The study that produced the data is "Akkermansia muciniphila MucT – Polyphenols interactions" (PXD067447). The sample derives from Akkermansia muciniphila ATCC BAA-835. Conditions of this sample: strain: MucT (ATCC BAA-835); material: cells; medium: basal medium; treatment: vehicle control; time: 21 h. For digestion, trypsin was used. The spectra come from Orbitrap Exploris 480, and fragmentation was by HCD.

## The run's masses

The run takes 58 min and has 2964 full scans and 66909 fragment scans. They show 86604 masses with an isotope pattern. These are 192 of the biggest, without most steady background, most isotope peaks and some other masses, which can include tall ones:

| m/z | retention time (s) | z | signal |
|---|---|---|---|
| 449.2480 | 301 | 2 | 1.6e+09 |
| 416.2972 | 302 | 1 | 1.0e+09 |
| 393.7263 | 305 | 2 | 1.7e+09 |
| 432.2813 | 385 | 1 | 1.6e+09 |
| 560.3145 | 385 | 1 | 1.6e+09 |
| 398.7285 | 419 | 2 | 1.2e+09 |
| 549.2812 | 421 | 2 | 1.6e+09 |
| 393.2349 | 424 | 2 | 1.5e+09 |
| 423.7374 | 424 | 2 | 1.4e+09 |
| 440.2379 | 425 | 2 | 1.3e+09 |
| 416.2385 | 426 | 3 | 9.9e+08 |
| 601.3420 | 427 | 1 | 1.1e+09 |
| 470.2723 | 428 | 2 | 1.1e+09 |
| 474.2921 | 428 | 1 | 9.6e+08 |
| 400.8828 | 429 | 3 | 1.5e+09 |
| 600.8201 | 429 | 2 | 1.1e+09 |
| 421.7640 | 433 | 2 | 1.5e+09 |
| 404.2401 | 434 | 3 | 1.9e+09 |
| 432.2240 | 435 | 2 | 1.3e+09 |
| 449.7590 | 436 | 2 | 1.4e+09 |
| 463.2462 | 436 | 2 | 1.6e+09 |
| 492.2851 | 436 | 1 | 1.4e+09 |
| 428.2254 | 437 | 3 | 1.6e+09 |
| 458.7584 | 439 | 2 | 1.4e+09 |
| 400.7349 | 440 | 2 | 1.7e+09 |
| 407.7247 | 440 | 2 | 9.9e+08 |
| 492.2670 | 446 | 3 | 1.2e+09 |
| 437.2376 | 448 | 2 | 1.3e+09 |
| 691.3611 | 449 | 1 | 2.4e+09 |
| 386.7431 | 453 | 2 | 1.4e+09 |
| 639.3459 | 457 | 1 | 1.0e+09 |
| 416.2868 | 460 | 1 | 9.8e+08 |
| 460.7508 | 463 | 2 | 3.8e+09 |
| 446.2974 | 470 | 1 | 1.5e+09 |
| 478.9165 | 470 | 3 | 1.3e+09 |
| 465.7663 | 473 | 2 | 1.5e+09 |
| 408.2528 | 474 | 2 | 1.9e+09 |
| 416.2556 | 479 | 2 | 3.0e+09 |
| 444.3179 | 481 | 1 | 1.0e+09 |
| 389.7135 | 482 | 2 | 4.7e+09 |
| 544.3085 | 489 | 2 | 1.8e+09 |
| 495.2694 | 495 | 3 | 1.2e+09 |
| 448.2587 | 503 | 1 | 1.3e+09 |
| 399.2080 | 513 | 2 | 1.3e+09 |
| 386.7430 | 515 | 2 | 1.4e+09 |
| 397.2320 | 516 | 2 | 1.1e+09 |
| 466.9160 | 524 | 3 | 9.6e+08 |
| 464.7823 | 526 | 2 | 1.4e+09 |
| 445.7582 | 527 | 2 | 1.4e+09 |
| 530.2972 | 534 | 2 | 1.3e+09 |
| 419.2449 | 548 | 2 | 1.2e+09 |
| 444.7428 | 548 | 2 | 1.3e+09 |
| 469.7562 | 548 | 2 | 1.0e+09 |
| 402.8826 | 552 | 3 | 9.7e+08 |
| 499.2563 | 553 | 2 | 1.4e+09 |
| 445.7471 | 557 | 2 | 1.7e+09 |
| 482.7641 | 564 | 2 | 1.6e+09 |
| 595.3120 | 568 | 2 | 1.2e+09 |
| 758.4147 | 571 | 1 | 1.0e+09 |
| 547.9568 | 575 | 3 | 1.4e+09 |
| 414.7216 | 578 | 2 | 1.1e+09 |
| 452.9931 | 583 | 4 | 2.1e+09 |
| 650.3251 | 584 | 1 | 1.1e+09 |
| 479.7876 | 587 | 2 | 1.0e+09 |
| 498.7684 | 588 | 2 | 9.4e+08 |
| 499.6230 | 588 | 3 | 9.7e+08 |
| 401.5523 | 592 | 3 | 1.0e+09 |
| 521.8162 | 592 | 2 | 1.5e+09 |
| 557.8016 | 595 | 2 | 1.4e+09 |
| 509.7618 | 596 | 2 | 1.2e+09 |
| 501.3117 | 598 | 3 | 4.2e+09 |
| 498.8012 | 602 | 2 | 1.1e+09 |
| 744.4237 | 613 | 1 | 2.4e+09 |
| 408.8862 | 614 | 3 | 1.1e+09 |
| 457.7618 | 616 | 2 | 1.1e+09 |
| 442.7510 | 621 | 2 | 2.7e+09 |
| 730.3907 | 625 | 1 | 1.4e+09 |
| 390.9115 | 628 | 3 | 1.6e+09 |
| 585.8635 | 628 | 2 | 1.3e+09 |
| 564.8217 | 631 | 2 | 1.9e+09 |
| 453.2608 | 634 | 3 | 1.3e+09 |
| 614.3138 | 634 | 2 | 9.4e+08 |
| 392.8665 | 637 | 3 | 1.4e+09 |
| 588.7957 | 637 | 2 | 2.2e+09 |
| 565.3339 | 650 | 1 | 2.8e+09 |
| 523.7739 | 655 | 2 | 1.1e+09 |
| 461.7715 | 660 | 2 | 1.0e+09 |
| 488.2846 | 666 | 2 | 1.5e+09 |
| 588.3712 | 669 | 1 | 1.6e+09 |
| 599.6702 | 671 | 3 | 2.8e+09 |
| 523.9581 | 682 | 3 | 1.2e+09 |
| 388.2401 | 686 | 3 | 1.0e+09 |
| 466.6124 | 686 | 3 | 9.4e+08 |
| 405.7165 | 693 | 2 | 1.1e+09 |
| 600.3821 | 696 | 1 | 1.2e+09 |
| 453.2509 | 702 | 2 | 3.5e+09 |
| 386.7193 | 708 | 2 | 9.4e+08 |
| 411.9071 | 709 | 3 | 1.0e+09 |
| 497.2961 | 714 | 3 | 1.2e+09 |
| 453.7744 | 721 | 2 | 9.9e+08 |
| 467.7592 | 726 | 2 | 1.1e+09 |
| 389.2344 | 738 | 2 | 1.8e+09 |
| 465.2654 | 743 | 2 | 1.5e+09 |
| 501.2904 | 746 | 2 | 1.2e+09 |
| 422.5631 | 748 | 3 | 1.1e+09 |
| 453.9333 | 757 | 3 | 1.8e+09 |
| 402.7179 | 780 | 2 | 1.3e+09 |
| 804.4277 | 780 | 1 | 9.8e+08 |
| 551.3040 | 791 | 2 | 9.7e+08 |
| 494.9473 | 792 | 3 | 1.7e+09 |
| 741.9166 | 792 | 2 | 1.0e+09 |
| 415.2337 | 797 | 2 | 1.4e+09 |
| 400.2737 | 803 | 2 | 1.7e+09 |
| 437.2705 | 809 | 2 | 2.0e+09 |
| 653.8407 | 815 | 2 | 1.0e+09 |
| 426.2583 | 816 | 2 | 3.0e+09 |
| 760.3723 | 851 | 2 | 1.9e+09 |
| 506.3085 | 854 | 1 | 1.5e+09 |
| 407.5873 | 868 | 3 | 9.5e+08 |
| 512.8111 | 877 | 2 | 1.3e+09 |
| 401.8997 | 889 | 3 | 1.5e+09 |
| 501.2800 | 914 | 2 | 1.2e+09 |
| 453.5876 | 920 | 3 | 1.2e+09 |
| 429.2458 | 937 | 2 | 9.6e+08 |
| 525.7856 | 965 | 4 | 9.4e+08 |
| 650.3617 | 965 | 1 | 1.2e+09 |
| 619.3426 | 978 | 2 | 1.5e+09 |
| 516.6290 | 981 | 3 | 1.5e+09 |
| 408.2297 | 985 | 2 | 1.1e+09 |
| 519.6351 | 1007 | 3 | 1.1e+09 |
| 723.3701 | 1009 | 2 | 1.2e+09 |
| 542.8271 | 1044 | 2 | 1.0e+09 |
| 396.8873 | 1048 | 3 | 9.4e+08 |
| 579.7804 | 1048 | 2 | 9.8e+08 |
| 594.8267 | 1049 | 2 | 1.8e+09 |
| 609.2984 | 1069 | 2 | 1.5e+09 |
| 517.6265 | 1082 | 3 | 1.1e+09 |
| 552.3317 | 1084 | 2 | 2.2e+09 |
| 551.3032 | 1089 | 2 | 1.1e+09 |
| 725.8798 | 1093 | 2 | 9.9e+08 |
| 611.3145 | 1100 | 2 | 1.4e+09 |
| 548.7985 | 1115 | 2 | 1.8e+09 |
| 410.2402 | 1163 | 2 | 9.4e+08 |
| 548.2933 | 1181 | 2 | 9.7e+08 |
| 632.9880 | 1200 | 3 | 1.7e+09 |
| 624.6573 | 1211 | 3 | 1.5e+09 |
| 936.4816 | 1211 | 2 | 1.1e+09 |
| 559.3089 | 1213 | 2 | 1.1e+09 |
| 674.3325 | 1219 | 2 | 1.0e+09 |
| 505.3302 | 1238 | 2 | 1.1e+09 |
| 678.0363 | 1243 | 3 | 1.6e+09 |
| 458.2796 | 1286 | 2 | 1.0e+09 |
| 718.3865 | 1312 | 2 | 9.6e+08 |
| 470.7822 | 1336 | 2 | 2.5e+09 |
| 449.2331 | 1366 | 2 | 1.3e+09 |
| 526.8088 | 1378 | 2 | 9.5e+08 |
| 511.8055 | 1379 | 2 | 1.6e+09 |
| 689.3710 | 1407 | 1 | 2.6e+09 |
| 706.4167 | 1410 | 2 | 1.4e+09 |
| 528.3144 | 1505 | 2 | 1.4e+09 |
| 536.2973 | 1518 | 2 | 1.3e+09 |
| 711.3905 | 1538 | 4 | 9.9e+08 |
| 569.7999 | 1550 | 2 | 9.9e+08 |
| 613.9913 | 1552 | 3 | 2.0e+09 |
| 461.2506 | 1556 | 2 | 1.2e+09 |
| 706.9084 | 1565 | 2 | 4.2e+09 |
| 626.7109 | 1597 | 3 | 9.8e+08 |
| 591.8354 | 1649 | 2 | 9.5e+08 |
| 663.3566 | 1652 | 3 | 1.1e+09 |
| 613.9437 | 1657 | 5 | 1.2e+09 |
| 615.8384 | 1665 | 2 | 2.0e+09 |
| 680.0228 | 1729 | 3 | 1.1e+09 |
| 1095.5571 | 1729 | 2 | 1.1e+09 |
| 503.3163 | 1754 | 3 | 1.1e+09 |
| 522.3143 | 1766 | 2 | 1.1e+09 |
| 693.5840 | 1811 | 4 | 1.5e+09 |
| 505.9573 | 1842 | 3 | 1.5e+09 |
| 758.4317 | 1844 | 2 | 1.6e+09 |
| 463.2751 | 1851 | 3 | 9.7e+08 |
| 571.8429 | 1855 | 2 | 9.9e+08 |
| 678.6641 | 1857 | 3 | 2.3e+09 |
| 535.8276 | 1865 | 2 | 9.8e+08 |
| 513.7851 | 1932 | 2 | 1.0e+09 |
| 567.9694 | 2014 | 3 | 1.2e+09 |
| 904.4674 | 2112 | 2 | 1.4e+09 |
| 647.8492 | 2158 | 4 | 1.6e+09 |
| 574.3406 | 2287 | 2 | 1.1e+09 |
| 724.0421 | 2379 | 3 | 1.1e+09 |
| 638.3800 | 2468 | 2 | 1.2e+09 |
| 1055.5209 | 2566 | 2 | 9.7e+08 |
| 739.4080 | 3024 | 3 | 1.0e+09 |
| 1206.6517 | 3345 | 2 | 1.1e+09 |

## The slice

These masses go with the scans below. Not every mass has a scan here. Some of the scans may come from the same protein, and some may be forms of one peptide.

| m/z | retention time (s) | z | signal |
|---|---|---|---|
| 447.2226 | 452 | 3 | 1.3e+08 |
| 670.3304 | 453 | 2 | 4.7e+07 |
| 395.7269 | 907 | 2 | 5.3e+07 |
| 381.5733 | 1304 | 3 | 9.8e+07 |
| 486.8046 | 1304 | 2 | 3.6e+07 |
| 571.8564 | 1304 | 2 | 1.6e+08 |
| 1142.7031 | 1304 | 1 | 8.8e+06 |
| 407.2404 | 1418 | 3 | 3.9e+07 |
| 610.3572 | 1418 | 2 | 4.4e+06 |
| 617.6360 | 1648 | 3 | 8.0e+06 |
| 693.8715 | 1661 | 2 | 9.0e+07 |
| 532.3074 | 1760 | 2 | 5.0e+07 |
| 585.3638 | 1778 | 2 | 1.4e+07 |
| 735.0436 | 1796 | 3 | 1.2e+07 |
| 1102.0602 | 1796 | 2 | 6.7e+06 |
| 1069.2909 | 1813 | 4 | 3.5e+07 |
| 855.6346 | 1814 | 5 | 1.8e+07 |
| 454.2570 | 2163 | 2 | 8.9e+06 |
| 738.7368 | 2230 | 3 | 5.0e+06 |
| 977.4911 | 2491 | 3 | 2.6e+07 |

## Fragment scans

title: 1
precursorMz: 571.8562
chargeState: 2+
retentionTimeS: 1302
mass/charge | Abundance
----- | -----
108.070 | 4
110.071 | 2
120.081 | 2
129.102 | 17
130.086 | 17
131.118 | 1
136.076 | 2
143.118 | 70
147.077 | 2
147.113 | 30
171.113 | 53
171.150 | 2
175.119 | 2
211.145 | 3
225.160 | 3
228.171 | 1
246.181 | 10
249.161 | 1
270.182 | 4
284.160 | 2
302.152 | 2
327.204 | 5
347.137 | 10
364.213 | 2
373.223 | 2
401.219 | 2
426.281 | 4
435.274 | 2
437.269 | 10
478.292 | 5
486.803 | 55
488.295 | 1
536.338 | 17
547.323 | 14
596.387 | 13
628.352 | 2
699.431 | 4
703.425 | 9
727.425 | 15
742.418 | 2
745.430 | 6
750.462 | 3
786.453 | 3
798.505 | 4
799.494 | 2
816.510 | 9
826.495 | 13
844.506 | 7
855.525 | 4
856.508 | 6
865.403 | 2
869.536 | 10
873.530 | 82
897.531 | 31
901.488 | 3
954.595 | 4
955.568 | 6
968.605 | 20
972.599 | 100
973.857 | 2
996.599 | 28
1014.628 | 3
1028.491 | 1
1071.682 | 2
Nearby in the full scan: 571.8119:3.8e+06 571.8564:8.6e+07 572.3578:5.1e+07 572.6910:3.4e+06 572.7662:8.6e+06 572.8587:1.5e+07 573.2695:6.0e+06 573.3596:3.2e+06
Sequence: AVVGLRPGFVK
How sure: 0.99
Peak identities:
* 120.081 = imm F
* 129.102 = y1-H2O+
* 130.086 = y1-NH3+
* 143.118 = a2+
* 147.113 = y1+
* 171.113 = b2+
* 228.171 = y2-H2O+
* 246.181 = y2+
* 270.182 = b3+
* 302.152 = internal PGF
* 327.204 = b4+
* 401.219 = internal PGFV
* 426.281 = internal VGLR
* 437.269 = y8++
* 478.292 = y9-NH3++
* 486.803 = y9++
* 536.338 = y10++
* 547.323 = y5+
* 596.387 = b6+
* 703.425 = y6+
* 750.462 = b8+
* 816.510 = y7+
* 856.508 = y8-NH3+
* 869.536 = a9+
* 873.530 = y8+
* 897.531 = b9+
* 955.568 = y9-NH3+
* 968.605 = a10+
* 972.599 = y9+
* 996.599 = b10+

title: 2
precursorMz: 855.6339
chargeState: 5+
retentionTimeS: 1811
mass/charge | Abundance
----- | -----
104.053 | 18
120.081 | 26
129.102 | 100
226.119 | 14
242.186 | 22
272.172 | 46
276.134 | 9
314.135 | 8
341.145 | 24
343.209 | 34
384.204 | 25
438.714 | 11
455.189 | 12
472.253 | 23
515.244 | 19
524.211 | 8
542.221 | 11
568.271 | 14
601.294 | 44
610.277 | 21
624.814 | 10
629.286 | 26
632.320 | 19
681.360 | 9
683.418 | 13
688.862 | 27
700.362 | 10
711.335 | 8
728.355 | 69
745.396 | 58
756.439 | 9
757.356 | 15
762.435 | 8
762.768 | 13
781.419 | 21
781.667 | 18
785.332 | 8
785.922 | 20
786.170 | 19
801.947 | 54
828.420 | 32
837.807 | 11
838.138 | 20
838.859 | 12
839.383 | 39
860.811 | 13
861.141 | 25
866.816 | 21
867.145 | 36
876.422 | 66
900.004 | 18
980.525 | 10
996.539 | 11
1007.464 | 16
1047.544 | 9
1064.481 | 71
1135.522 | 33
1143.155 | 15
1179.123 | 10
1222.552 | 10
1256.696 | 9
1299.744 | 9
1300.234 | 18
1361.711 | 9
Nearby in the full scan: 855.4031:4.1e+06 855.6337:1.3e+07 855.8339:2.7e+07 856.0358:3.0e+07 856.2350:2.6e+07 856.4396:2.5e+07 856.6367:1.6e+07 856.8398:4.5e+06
Sequence: KLPSGVTQEGHEIILPVKISGTPESPQDNSAGMFQEEAPR
How sure: 0.99
Peak identities:
* 104.053 = imm M
* 120.081 = imm F
* 226.119 = internal PQ
* 242.186 = b2+
* 272.172 = y2+
* 276.134 = internal FQ
* 314.135 = internal PES
* 341.145 = internal PQD
* 343.209 = y3+
* 438.714 = y7++
* 455.189 = internal PQDN
* 472.253 = y4+
* 542.221 = internal PQDNS
* 601.294 = y5+
* 632.320 = b12++
* 688.862 = b13++
* 711.335 = y6-H2O+
* 762.435 = b22+++
* 762.768 = b22+++ isotope
* 801.947 = b15++
* 837.807 = b24+++
* 838.138 = b24+++ isotope
* 866.816 = b25+++
* 867.145 = b25+++ isotope
* 876.422 = y7+
* 900.004 = b17++
* 1007.464 = y8+
* 1064.481 = y9+
* 1135.522 = y10+
* 1143.155 = b22++
* 1222.552 = y11+

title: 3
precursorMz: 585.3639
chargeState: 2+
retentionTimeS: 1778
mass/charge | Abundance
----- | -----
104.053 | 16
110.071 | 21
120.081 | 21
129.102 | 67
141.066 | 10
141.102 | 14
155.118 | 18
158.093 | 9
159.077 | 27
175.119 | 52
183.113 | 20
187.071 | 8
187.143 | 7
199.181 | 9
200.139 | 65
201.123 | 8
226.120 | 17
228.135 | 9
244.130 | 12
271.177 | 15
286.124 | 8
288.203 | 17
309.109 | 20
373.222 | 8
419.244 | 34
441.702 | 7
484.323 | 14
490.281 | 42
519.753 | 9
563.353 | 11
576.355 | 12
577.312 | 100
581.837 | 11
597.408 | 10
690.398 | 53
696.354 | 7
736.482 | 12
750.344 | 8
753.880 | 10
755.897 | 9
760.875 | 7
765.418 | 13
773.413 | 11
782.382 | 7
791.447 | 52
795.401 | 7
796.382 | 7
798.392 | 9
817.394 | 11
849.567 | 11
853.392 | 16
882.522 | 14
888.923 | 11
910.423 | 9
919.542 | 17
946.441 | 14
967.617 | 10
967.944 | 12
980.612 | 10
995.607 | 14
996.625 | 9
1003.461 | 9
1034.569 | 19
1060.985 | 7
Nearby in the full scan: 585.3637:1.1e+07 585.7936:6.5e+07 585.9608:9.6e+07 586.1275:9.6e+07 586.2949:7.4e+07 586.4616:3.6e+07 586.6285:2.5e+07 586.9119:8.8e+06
Sequence: ATMIRLPVLR
How sure: 0.45
Also possible: ATMLRLPVLR - 0.45
I/L variants: identical fragment masses.
Peak identities for the first candidate:
* 104.053 = imm M
* 158.093 = y1-NH3+
* 175.119 = y1+
* 271.177 = y2-NH3+
* 286.124 = b3-H2O+
* 288.203 = y2+
* 484.323 = y4+
* 576.355 = precursor-H2O++
* 597.408 = y5+
* 736.482 = y6-NH3+
* 849.567 = y7-NH3+
* 882.522 = b8+
* 967.617 = a9+
* 980.612 = y8-NH3+
* 995.607 = b9+

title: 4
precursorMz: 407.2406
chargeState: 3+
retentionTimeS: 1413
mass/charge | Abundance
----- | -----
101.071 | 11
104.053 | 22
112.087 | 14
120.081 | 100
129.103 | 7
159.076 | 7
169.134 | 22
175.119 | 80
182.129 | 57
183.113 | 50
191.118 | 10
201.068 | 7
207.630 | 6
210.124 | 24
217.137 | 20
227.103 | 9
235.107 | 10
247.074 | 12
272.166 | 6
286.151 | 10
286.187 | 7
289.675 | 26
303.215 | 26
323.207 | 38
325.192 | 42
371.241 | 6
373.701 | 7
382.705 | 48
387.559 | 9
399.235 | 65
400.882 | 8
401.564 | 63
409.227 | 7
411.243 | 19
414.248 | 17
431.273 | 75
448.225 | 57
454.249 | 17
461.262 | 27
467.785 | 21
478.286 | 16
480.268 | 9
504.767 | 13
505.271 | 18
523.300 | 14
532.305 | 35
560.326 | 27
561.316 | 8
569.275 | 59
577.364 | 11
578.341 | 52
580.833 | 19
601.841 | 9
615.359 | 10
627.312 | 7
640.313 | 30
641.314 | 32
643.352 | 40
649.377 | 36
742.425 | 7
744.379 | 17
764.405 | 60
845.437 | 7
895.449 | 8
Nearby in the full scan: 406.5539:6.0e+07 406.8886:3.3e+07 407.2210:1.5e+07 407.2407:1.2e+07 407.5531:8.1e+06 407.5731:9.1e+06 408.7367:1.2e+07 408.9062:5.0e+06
Sequence: RELPFVFRR
How sure: 0.99
Peak identities:
* 112.087 = imm R-NH3
* 120.081 = imm F
* 175.119 = y1+
* 191.118 = b3-H2O++
* 286.151 = b2+
* 371.241 = a3+
* 399.235 = b3+
* 401.564 = precursor-NH3+++
* 411.243 = y6++
* 461.262 = y3-NH3+
* 467.785 = y7++
* 478.286 = y3+
* 523.300 = b8++
* 532.305 = y8++
* 560.326 = y4-NH3+
* 615.359 = a5+
* 643.352 = b5+
* 742.425 = b6+

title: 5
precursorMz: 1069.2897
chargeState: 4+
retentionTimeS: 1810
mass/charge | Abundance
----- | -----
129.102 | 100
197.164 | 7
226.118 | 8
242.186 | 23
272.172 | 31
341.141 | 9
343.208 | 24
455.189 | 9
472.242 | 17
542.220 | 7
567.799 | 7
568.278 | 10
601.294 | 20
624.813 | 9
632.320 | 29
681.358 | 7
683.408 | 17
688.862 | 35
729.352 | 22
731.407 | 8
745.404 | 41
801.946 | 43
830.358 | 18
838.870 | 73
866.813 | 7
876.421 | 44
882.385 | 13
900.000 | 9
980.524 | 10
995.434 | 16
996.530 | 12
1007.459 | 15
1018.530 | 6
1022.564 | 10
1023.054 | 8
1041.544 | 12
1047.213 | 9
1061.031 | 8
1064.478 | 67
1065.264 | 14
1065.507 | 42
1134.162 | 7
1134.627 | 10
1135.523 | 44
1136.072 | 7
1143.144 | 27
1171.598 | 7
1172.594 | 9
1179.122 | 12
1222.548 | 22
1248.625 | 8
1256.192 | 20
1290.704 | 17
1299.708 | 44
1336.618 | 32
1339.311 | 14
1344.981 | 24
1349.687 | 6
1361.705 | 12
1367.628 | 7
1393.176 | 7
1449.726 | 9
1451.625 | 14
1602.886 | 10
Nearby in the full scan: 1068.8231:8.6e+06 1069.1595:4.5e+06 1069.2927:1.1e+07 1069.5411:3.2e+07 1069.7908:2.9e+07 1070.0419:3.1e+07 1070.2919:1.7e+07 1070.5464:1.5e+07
The same neutral mass as scan 2, in a different charge state and at about the same time. The peaks in common include that scan's y2+, y3+, y5+, y7+, y8+, y9+, y10+ and y11+.
Sequence: KLPSGVTQEGHEIILPVKISGTPESPQDNSAGMFQEEAPR
How sure: 0.99
Peak identities:
* 226.118 = internal PQ
* 242.186 = b2+
* 272.172 = y2+
* 343.208 = y3+
* 455.189 = internal PQDN
* 542.220 = internal PQDNS
* 567.799 = b11++
* 601.294 = y5+
* 632.320 = b12++
* 683.408 = b7+
* 688.862 = b13++
* 729.352 = y6+
* 745.404 = b14++
* 801.946 = b15++
* 830.358 = y15-NH3++
* 838.870 = y15++
* 866.813 = b25+++
* 876.421 = y7+
* 882.385 = y16++
* 900.000 = b17++
* 995.434 = y18++
* 1007.459 = y8+
* 1047.213 = b30+++
* 1064.478 = y9+
* 1134.627 = b22-NH3++
* 1135.523 = y10+
* 1143.144 = b22++
* 1222.548 = y11+
* 1256.192 = b24++
* 1290.704 = b25-H2O++
* 1299.708 = b25++
* 1344.981 = y38+++
* 1393.176 = y26++
* 1449.726 = y27++
* 1451.625 = y13+
* 1602.886 = b15+

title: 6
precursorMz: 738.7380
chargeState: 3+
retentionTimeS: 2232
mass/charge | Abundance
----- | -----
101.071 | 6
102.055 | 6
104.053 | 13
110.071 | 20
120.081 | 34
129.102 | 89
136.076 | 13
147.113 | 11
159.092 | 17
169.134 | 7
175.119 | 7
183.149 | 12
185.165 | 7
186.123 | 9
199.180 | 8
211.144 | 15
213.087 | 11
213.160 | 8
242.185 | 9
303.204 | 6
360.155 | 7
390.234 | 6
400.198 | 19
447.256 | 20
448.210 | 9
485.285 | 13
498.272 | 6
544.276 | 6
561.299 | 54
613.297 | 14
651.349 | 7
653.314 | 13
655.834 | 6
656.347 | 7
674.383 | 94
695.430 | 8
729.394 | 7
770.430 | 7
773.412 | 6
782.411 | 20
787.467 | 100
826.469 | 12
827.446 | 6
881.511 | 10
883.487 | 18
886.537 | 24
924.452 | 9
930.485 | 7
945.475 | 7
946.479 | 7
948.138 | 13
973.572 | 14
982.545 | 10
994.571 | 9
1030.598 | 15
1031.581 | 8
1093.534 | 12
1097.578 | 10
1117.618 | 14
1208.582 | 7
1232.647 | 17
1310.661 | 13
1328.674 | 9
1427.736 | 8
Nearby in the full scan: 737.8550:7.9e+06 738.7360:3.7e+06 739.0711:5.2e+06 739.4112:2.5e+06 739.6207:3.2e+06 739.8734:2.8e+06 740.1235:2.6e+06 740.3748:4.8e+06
Sequence: IKGWPLMGVDSGSVILNGSGVK
How sure: 0.99
Peak identities:
* 104.053 = imm M
* 129.102 = y1-H2O+
* 147.113 = y1+
* 159.092 = imm W
* 183.149 = internal PL-CO
* 185.165 = internal VI-CO
* 186.123 = internal KG
* 211.144 = internal PL
* 213.160 = internal VI
* 242.185 = b2+
* 303.204 = y3+
* 390.234 = y4+
* 447.256 = y5+
* 485.285 = b4+
* 498.272 = internal PLMGV
* 544.276 = y6-NH3+
* 561.299 = y6+
* 613.297 = internal PLMGVD
* 655.834 = b13-H2O++
* 674.383 = y7+
* 695.430 = b6+
* 770.430 = y8-NH3+
* 787.467 = y8+
* 826.469 = b7+
* 827.446 = b16++
* 883.487 = b8+
* 886.537 = y9+
* 973.572 = y10+
* 982.545 = b9+
* 1030.598 = y11+
* 1097.578 = b10+
* 1117.618 = y12+
* 1232.647 = y13+
* 1310.661 = b13-H2O+
* 1328.674 = b13+
* 1427.736 = b14+

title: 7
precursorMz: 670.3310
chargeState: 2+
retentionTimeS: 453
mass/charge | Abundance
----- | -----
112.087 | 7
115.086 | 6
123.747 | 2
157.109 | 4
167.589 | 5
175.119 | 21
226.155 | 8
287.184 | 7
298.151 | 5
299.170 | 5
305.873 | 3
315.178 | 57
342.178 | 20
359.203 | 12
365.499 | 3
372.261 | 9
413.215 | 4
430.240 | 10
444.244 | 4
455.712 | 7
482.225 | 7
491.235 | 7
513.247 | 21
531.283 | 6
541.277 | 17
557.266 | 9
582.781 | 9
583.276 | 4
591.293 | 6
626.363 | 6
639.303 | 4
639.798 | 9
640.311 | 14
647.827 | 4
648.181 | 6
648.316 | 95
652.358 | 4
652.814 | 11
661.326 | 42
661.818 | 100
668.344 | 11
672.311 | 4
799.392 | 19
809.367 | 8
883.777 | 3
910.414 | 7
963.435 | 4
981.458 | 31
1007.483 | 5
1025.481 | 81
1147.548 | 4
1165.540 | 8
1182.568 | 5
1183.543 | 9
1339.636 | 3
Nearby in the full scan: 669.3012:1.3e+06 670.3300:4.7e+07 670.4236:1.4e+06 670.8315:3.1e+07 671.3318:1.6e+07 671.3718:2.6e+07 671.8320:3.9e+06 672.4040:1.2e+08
Sequence: TGRPEMHTAPSR
How sure: 0.99
Peak identities:
* 112.087 = imm R-NH3
* 157.109 = y1-H2O+
* 175.119 = y1+
* 287.184 = a3+
* 298.151 = b3-NH3+
* 315.178 = b3+
* 342.178 = y3-NH3+
* 359.203 = y3+
* 413.215 = y4-NH3+
* 430.240 = y4+
* 455.712 = b8++
* 482.225 = b9-H2O++
* 491.235 = b9++
* 513.247 = y9++
* 531.283 = y5+
* 541.277 = b5+
* 582.781 = y10-NH3++
* 583.276 = b11++
* 591.293 = y10++
* 661.326 = precursor-H2O++
* 661.818 = precursor-NH3++
* 668.344 = y6+
* 672.311 = b6+
* 799.392 = y7+
* 809.367 = b7+
* 910.414 = b8+
* 963.435 = b9-H2O+
* 981.458 = b9+
* 1007.483 = y9-H2O+
* 1025.481 = y9+
* 1147.548 = b11-H2O+
* 1165.540 = b11+

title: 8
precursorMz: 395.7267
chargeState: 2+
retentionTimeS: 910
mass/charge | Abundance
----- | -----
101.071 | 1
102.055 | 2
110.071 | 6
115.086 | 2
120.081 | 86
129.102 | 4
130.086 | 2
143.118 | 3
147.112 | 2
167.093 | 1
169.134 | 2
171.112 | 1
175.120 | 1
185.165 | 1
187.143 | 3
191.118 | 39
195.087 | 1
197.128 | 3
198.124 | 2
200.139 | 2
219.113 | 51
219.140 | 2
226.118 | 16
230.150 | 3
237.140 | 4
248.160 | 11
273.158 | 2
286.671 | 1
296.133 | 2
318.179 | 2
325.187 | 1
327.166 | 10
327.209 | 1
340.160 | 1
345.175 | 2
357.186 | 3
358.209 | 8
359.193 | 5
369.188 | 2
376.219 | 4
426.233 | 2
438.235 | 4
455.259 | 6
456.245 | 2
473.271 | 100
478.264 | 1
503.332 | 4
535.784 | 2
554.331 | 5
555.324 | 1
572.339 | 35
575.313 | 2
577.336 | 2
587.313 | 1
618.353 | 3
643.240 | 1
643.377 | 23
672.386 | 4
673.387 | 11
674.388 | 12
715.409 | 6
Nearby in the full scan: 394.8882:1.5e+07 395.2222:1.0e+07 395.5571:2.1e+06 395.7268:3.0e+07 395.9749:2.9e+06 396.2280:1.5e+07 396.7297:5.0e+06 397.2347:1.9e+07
Sequence: FAVPQTK
How sure: 0.99
Peak identities:
* 101.071 = imm Q
* 120.081 = imm F
* 129.102 = y1-H2O+
* 130.086 = y1-NH3+
* 143.118 = internal AV-CO
* 147.112 = y1+
* 169.134 = internal VP-CO
* 171.112 = internal AV
* 191.118 = a2+
* 197.128 = internal VP
* 198.124 = internal PQ-CO
* 219.113 = b2+
* 226.118 = internal PQ
* 230.150 = y2-H2O+
* 237.140 = y4++
* 248.160 = y2+
* 286.671 = y5++
* 318.179 = b3+
* 325.187 = internal VPQ
* 327.166 = internal PQT
* 358.209 = y3-H2O+
* 359.193 = y3-NH3+
* 376.219 = y3+
* 426.233 = internal VPQT
* 455.259 = y4-H2O+
* 456.245 = y4-NH3+
* 473.271 = y4+
* 554.331 = y5-H2O+
* 572.339 = y5+
* 643.377 = y6+
Further peaks fit a co-eluting peptide: KNNPEAVIPDSRLK, 4+, precursor 395.97. Ions: b3+ 357.186, y4+ 503.332, y5+ 618.353, y6+ 715.409

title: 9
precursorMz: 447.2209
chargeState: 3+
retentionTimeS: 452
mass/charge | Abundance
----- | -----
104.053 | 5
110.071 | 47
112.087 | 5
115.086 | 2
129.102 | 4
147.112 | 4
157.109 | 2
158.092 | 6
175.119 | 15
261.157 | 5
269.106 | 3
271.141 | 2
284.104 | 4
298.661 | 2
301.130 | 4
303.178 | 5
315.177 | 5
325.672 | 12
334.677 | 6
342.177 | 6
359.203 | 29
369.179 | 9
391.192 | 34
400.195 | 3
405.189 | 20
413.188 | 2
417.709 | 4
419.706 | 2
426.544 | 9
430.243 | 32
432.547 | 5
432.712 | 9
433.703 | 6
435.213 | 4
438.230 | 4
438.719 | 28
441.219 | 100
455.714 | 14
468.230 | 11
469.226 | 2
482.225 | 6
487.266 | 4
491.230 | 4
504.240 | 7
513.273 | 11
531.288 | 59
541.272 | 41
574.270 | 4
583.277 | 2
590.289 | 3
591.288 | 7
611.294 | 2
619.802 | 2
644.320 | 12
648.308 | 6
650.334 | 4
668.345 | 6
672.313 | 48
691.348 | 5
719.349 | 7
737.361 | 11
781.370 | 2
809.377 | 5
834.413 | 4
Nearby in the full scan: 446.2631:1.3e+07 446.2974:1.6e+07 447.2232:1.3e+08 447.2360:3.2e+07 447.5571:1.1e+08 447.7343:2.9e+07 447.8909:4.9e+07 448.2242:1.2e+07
The same neutral mass as scan 7, at another charge and at about the same time. Shared peaks include that scan's b9++, b11++, y1+, y3+, y4+, y5+, y6+ and y10++.
Sequence: TGRPEMHTAPSR
How sure: 0.90
Peak identities:
* 104.053 = imm M
* 110.071 = imm H
* 112.087 = imm R-NH3
* 157.109 = y1-H2O+
* 158.092 = b3++
* 175.119 = y1+
* 269.106 = internal MH
* 271.141 = b5++
* 315.177 = b3+
* 325.672 = y6-H2O++
* 334.677 = y6++
* 342.177 = y3-NH3+
* 359.203 = y3+
* 391.192 = y7-H2O++
* 400.195 = y7++
* 405.189 = b7++
* 430.243 = y4+
* 441.219 = precursor-H2O+++
* 455.714 = b8++
* 482.225 = b9-H2O++
* 491.230 = b9++
* 504.240 = y9-H2O++
* 513.273 = y5-H2O+
* 531.288 = y5+
* 541.272 = b5+
* 574.270 = b11-H2O++
* 583.277 = b11++
* 591.288 = y10++
* 611.294 = y11-NH3++
* 619.802 = y11++
* 644.320 = a6+
* 650.334 = y6-H2O+
* 668.345 = y6+
* 672.313 = b6+
* 781.370 = y7-H2O+
* 809.377 = b7+

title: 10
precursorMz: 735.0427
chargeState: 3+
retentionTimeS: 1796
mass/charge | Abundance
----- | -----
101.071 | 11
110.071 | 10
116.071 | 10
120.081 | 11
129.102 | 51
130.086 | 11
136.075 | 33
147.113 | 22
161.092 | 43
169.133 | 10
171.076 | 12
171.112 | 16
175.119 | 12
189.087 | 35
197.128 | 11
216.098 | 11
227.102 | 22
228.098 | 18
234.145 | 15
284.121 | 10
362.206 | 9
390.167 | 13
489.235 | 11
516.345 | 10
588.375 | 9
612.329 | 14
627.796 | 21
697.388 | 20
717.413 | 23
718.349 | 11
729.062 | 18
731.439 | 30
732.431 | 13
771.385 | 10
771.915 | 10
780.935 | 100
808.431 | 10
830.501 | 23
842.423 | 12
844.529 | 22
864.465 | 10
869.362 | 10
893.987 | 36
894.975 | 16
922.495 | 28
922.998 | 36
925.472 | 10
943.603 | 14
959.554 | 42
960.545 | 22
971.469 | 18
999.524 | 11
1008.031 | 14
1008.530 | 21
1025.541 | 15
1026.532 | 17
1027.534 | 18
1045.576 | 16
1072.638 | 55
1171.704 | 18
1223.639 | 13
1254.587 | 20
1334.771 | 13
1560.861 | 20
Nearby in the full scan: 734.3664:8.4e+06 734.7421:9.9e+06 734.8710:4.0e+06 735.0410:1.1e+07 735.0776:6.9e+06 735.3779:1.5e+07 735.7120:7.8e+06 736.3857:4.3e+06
Sequence: TSGNGPEPEYVLDLSQQKLK
How sure: 0.90
Peak identities:
* 101.071 = imm Q
* 129.102 = y1-H2O+
* 130.086 = y1-NH3+
* 136.075 = imm Y
* 147.113 = y1+
* 161.092 = a2+
* 171.076 = b2-H2O+
* 189.087 = b2+
* 216.098 = internal SQ
* 227.102 = internal PE
* 228.098 = b3-H2O+
* 390.167 = internal PEY
* 489.235 = internal PEYV
* 516.345 = y4+
* 731.439 = y6+
* 780.935 = y13++
* 844.529 = y7+
* 869.362 = b9+
* 893.987 = y15++
* 922.495 = y16++
* 922.998 = y16++ isotope
* 959.554 = y8+
* 999.524 = y18-NH3++
* 1008.031 = y18++
* 1008.530 = y18++ isotope
* 1072.638 = y9+
* 1171.704 = y10+
* 1334.771 = y11+
* 1560.861 = y13+

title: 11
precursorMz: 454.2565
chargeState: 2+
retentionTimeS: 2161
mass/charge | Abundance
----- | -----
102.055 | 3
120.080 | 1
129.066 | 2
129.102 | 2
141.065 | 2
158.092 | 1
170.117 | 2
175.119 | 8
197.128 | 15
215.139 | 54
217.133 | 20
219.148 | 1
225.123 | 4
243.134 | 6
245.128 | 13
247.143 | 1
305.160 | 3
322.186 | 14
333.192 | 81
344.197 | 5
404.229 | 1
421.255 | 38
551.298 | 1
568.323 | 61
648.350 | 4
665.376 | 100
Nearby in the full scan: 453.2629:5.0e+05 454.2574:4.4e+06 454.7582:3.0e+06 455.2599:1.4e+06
Sequence: ELPFVFR
How sure: 0.99
Peak identities:
* 102.055 = a1+
* 120.080 = imm F
* 158.092 = y1-NH3+
* 175.119 = y1+
* 215.139 = a2+
* 217.133 = internal PF-CO
* 219.148 = internal FV-CO
* 225.123 = b2-H2O+
* 243.134 = b2+
* 245.128 = internal PF
* 247.143 = internal FV
* 305.160 = y2-NH3+
* 322.186 = y2+
* 333.192 = y5++
* 344.197 = internal PFV
* 404.229 = y3-NH3+
* 421.255 = y3+
* 551.298 = y4-NH3+
* 568.323 = y4+
* 648.350 = y5-NH3+
* 665.376 = y5+

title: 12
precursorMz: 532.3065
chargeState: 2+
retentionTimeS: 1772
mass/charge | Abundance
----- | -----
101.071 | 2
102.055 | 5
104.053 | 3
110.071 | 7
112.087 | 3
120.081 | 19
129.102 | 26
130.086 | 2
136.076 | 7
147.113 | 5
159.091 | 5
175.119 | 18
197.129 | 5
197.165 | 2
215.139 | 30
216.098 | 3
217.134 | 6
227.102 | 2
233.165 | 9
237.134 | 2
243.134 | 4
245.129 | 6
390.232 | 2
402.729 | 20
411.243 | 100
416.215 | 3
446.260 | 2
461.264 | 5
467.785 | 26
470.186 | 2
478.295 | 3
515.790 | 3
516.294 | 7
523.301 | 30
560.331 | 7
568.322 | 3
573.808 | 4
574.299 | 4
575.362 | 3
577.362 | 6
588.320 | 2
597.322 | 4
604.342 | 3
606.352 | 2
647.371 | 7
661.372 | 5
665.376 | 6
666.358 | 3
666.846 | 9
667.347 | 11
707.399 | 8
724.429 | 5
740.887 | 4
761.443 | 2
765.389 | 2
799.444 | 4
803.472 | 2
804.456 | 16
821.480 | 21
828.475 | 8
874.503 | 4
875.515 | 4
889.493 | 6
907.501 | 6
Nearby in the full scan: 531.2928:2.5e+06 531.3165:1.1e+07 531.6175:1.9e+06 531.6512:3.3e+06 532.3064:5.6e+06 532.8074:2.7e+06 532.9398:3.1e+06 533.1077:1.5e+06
Compared with scan 11, this peptide measures about 156.10 Da heavier. Recurring here: that scan's b2+ and y1+. Moved by the same mass, divided by the ion's charge: that scan's y3+ to 577.362 (y4+ here), y4+ to 724.429 (y5+ here), y5+ to 821.480 (y6+ here), y5++ to 411.243 (y6++ here).
Sequence: ELPFVFRR
How sure: 0.99
Peak identities:
* 102.055 = a1+
* 112.087 = imm R-NH3
* 120.081 = imm F
* 175.119 = y1+
* 215.139 = a2+
* 217.134 = internal PF-CO
* 243.134 = b2+
* 245.129 = internal PF
* 402.729 = y6-NH3++
* 411.243 = y6++
* 461.264 = y3-NH3+
* 467.785 = y7++
* 523.301 = precursor-H2O++
* 560.331 = y4-NH3+
* 577.362 = y4+
* 647.371 = internal PFVFR
* 707.399 = y5-NH3+
* 724.429 = y5+
* 804.456 = y6-NH3+
* 821.480 = y6+
* 889.493 = b7+

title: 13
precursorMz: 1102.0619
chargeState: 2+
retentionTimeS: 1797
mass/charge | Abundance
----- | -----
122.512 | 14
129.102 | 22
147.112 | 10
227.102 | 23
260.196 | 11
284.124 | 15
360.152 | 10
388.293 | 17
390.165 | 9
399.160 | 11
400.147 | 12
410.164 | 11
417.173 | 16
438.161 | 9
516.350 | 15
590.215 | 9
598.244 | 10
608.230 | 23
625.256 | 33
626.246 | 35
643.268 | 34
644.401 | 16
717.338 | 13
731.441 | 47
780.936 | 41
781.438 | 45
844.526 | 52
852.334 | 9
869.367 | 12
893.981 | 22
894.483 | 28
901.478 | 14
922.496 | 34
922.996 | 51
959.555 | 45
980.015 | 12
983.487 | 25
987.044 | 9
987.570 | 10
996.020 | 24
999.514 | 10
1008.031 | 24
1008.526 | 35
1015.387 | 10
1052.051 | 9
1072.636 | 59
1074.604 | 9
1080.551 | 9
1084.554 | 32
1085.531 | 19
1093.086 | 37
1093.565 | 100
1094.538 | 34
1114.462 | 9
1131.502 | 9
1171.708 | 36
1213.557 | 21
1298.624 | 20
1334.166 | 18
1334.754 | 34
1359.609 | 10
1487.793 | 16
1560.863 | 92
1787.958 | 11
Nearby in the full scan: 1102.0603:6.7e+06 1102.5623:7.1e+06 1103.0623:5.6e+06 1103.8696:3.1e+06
Same neutral mass as scan 10, in a different charge state and at about the same time. The peaks in common include scan 10's y9+, y10+, y11+, y13+, y13++, y15++, y16++ and y18++.
Sequence: TSGNGPEPEYVLDLSQQKLK
How sure: 0.99
Peak identities:
* 129.102 = y1-H2O+
* 147.112 = y1+
* 227.102 = internal PE
* 260.196 = y2+
* 284.124 = internal GPE
* 360.152 = b4+
* 388.293 = y3+
* 390.165 = internal PEY
* 399.160 = b5-H2O+
* 400.147 = b5-NH3+
* 417.173 = b5+
* 516.350 = y4+
* 625.256 = b7-H2O+
* 626.246 = b7-NH3+
* 643.268 = b7+
* 644.401 = y5+
* 731.441 = y6+
* 780.936 = y13++
* 781.438 = y13++ isotope
* 844.526 = y7+
* 852.334 = b9-NH3+
* 869.367 = b9+
* 893.981 = y15++
* 894.483 = y15++ isotope
* 922.496 = y16++
* 922.996 = y16++ isotope
* 959.555 = y8+
* 999.514 = y18-NH3++
* 1008.031 = y18++
* 1008.526 = y18++ isotope
* 1015.387 = b10-NH3+
* 1072.636 = y9+
* 1093.565 = precursor-NH3++
* 1114.462 = b11-NH3+
* 1131.502 = b11+
* 1171.708 = y10+
* 1334.754 = y11+
* 1359.609 = b13+
* 1560.863 = y13+

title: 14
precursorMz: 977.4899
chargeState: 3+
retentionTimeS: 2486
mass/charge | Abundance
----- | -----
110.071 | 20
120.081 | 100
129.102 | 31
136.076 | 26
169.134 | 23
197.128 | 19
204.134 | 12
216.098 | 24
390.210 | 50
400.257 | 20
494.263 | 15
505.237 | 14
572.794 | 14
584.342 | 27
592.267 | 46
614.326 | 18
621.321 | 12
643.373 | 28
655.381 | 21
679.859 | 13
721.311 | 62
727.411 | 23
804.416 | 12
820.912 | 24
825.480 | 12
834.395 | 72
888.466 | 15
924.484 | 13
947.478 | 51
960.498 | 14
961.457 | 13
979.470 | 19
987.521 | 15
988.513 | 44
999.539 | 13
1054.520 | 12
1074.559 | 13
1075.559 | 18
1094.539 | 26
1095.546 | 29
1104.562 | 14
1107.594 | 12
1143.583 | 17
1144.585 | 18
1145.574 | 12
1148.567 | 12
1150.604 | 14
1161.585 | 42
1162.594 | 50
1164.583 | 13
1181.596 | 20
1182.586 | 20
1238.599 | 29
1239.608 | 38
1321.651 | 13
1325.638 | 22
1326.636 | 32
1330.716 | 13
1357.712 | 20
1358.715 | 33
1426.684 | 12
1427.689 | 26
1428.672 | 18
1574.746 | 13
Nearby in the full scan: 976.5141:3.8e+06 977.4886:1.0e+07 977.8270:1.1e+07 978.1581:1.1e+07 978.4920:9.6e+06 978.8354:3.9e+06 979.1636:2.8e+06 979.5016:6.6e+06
Sequence: NTEIRLPYSSPVFTSGSFLLESDGTGR
How sure: 0.99
Peak identities:
* 120.081 = imm F
* 136.076 = imm Y
* 169.134 = internal PV-CO
* 197.128 = internal PV
* 216.098 = b2+
* 390.210 = y4+
* 494.263 = b8++
* 505.237 = y5+
* 592.267 = y6+
* 614.326 = b5+
* 721.311 = y7+
* 727.411 = b6+
* 834.395 = y8+
* 947.478 = y9+
* 987.521 = b8+
* 1074.559 = b9+
* 1094.539 = y10+
* 1095.546 = y10+ isotope
* 1143.583 = b10-H2O+
* 1144.585 = b10-H2O+ isotope
* 1161.585 = b10+
* 1162.594 = b10+ isotope
* 1238.599 = y12+
* 1239.608 = y12+ isotope
* 1325.638 = y13+
* 1326.636 = y13+ isotope
* 1357.712 = b12+
* 1358.715 = b12+ isotope
* 1426.684 = y14+

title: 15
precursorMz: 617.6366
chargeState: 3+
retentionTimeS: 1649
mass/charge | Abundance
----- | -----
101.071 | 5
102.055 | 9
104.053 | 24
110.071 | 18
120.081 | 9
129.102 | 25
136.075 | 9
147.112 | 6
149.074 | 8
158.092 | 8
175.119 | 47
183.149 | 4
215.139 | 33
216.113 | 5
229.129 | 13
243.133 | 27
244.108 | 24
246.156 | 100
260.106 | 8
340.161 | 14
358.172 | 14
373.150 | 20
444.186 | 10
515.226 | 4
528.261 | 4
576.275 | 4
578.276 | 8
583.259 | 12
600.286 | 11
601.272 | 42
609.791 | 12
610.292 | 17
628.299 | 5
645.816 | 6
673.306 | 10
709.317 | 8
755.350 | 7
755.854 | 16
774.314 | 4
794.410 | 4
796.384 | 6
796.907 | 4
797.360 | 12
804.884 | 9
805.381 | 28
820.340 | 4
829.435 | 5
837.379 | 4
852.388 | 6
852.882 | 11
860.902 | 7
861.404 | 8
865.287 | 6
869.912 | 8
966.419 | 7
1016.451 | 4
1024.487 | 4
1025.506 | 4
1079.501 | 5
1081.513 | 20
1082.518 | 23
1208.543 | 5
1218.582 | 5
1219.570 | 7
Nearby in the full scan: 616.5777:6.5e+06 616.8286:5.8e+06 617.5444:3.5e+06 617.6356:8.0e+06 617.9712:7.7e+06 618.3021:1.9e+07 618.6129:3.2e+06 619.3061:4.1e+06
Sequence: LEVGYAHGTEEFTLER
How sure: 0.90
Peak identities:
* 102.055 = imm E
* 110.071 = imm H
* 120.081 = imm F
* 136.075 = imm Y
* 158.092 = y1-NH3+
* 175.119 = y1+
* 215.139 = a2+
* 243.133 = b2+
* 601.272 = y10-NH3++
* 609.791 = y10++
* 610.292 = y10++ isotope
* 755.350 = y13++
* 794.410 = y6+
* 804.884 = y14++
* 1024.487 = y8+
* 1081.513 = y9+
* 1082.518 = y9+ isotope
* 1218.582 = y10+

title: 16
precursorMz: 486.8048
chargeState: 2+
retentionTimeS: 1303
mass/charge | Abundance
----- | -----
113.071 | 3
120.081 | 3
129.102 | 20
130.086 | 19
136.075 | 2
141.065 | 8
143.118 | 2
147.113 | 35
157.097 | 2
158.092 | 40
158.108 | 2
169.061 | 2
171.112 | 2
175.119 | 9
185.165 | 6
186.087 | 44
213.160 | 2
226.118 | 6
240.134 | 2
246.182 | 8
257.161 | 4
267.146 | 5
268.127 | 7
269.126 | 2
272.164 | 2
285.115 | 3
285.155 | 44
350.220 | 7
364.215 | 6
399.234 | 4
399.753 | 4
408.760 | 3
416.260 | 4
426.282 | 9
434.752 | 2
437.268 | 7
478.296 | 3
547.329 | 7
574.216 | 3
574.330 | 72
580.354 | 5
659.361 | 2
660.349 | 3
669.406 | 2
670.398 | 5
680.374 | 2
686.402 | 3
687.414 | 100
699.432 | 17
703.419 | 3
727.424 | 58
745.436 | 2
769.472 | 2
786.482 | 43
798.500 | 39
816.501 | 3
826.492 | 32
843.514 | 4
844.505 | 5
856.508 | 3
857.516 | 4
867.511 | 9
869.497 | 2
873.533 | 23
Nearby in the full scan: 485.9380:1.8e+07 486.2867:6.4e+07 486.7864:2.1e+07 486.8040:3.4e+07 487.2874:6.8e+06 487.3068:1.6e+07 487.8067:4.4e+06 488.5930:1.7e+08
Against scan 1, the neutral mass is about 170.10 Da lighter. The two peak together, so the shorter may have broken off the longer in the ion source. Recurring here: scan 1's y1+, y2+, y5+, y6+, y7+, y8+ and y8++. Shifted by that mass: scan 1's b4+ to 157.097 (b2+ here), b6+ to 426.282 (b4+ here), b8+ to 580.354 (b6+ here), b9+ to 727.424 (b7+ here), b10+ to 826.492 (b8+ here).
Sequence: VGLRPGFVK
How sure: 0.99
Peak identities:
* 120.081 = imm F
* 129.102 = a2+
* 130.086 = y1-NH3+
* 147.113 = y1+
* 157.097 = b2+
* 246.182 = y2+
* 364.215 = b7++
* 408.760 = y7++
* 426.282 = b4+
* 437.268 = y8++
* 478.296 = precursor-NH3++
* 547.329 = y5+
* 580.354 = b6+
* 686.402 = y6-NH3+
* 699.432 = a7+
* 703.419 = y6+
* 727.424 = b7+
* 798.500 = a8+
* 816.501 = y7+
* 826.492 = b8+
* 856.508 = y8-NH3+
* 873.533 = y8+

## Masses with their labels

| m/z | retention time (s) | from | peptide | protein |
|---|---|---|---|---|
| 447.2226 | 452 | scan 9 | TGRPEMHTAPSR | AsmA-like C-terminal domain-containing protein (B2UM15) |
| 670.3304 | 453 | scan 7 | TGRPEMHTAPSR | AsmA-like C-terminal domain-containing protein (B2UM15) |
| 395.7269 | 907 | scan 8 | FAVPQTK | AsmA-like C-terminal domain-containing protein (B2UM15) |
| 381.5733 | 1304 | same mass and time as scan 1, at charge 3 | AVVGLRPGFVK | AsmA-like C-terminal domain-containing protein (B2UM15) |
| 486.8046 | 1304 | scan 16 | VGLRPGFVK | AsmA-like C-terminal domain-containing protein (B2UM15) |
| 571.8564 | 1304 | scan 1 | AVVGLRPGFVK | AsmA-like C-terminal domain-containing protein (B2UM15) |
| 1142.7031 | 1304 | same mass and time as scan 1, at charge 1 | AVVGLRPGFVK | AsmA-like C-terminal domain-containing protein (B2UM15) |
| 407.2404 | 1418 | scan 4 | RELPFVFRR | AsmA-like C-terminal domain-containing protein (B2UM15) |
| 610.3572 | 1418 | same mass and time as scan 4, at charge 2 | RELPFVFRR | AsmA-like C-terminal domain-containing protein (B2UM15) |
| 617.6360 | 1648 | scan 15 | LEVGYAHGTEEFTLER | AsmA-like C-terminal domain-containing protein (B2UM15) |
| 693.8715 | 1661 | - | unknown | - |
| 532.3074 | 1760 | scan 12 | ELPFVFRR | AsmA-like C-terminal domain-containing protein (B2UM15) |
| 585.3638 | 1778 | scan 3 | ATMIRLPVLR (I or L uncertain) | AsmA-like C-terminal domain-containing protein (B2UM15) |
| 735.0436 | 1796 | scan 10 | TSGNGPEPEYVLDLSQQKLK | AsmA-like C-terminal domain-containing protein (B2UM15) |
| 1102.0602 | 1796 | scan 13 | TSGNGPEPEYVLDLSQQKLK | AsmA-like C-terminal domain-containing protein (B2UM15) |
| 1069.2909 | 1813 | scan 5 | KLPSGVTQEGHEIILPVKISGTPESPQDNSAGMFQEEAPR | AsmA-like C-terminal domain-containing protein (B2UM15) |
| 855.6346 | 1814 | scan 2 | KLPSGVTQEGHEIILPVKISGTPESPQDNSAGMFQEEAPR | AsmA-like C-terminal domain-containing protein (B2UM15) |
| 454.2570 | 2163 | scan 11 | ELPFVFR | AsmA-like C-terminal domain-containing protein (B2UM15) |
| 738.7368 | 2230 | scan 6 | IKGWPLMGVDSGSVILNGSGVK | AsmA-like C-terminal domain-containing protein (B2UM15) |
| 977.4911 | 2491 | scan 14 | NTEIRLPYSSPVFTSGSFLLESDGTGR | AsmA-like C-terminal domain-containing protein (B2UM15) |

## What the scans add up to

- Scans 1, 2, 3, 4, 5, 6, 7, 8, 9, 10, 11, 12, 13, 14, 15 and 16: 13 peptides of AsmA-like C-terminal domain-containing protein (Amuc_1639, B2UM15). These scans cover residues 160-186, 192-207, 222-263, 366-375, 384-410 and 455-506 of its 527 residues.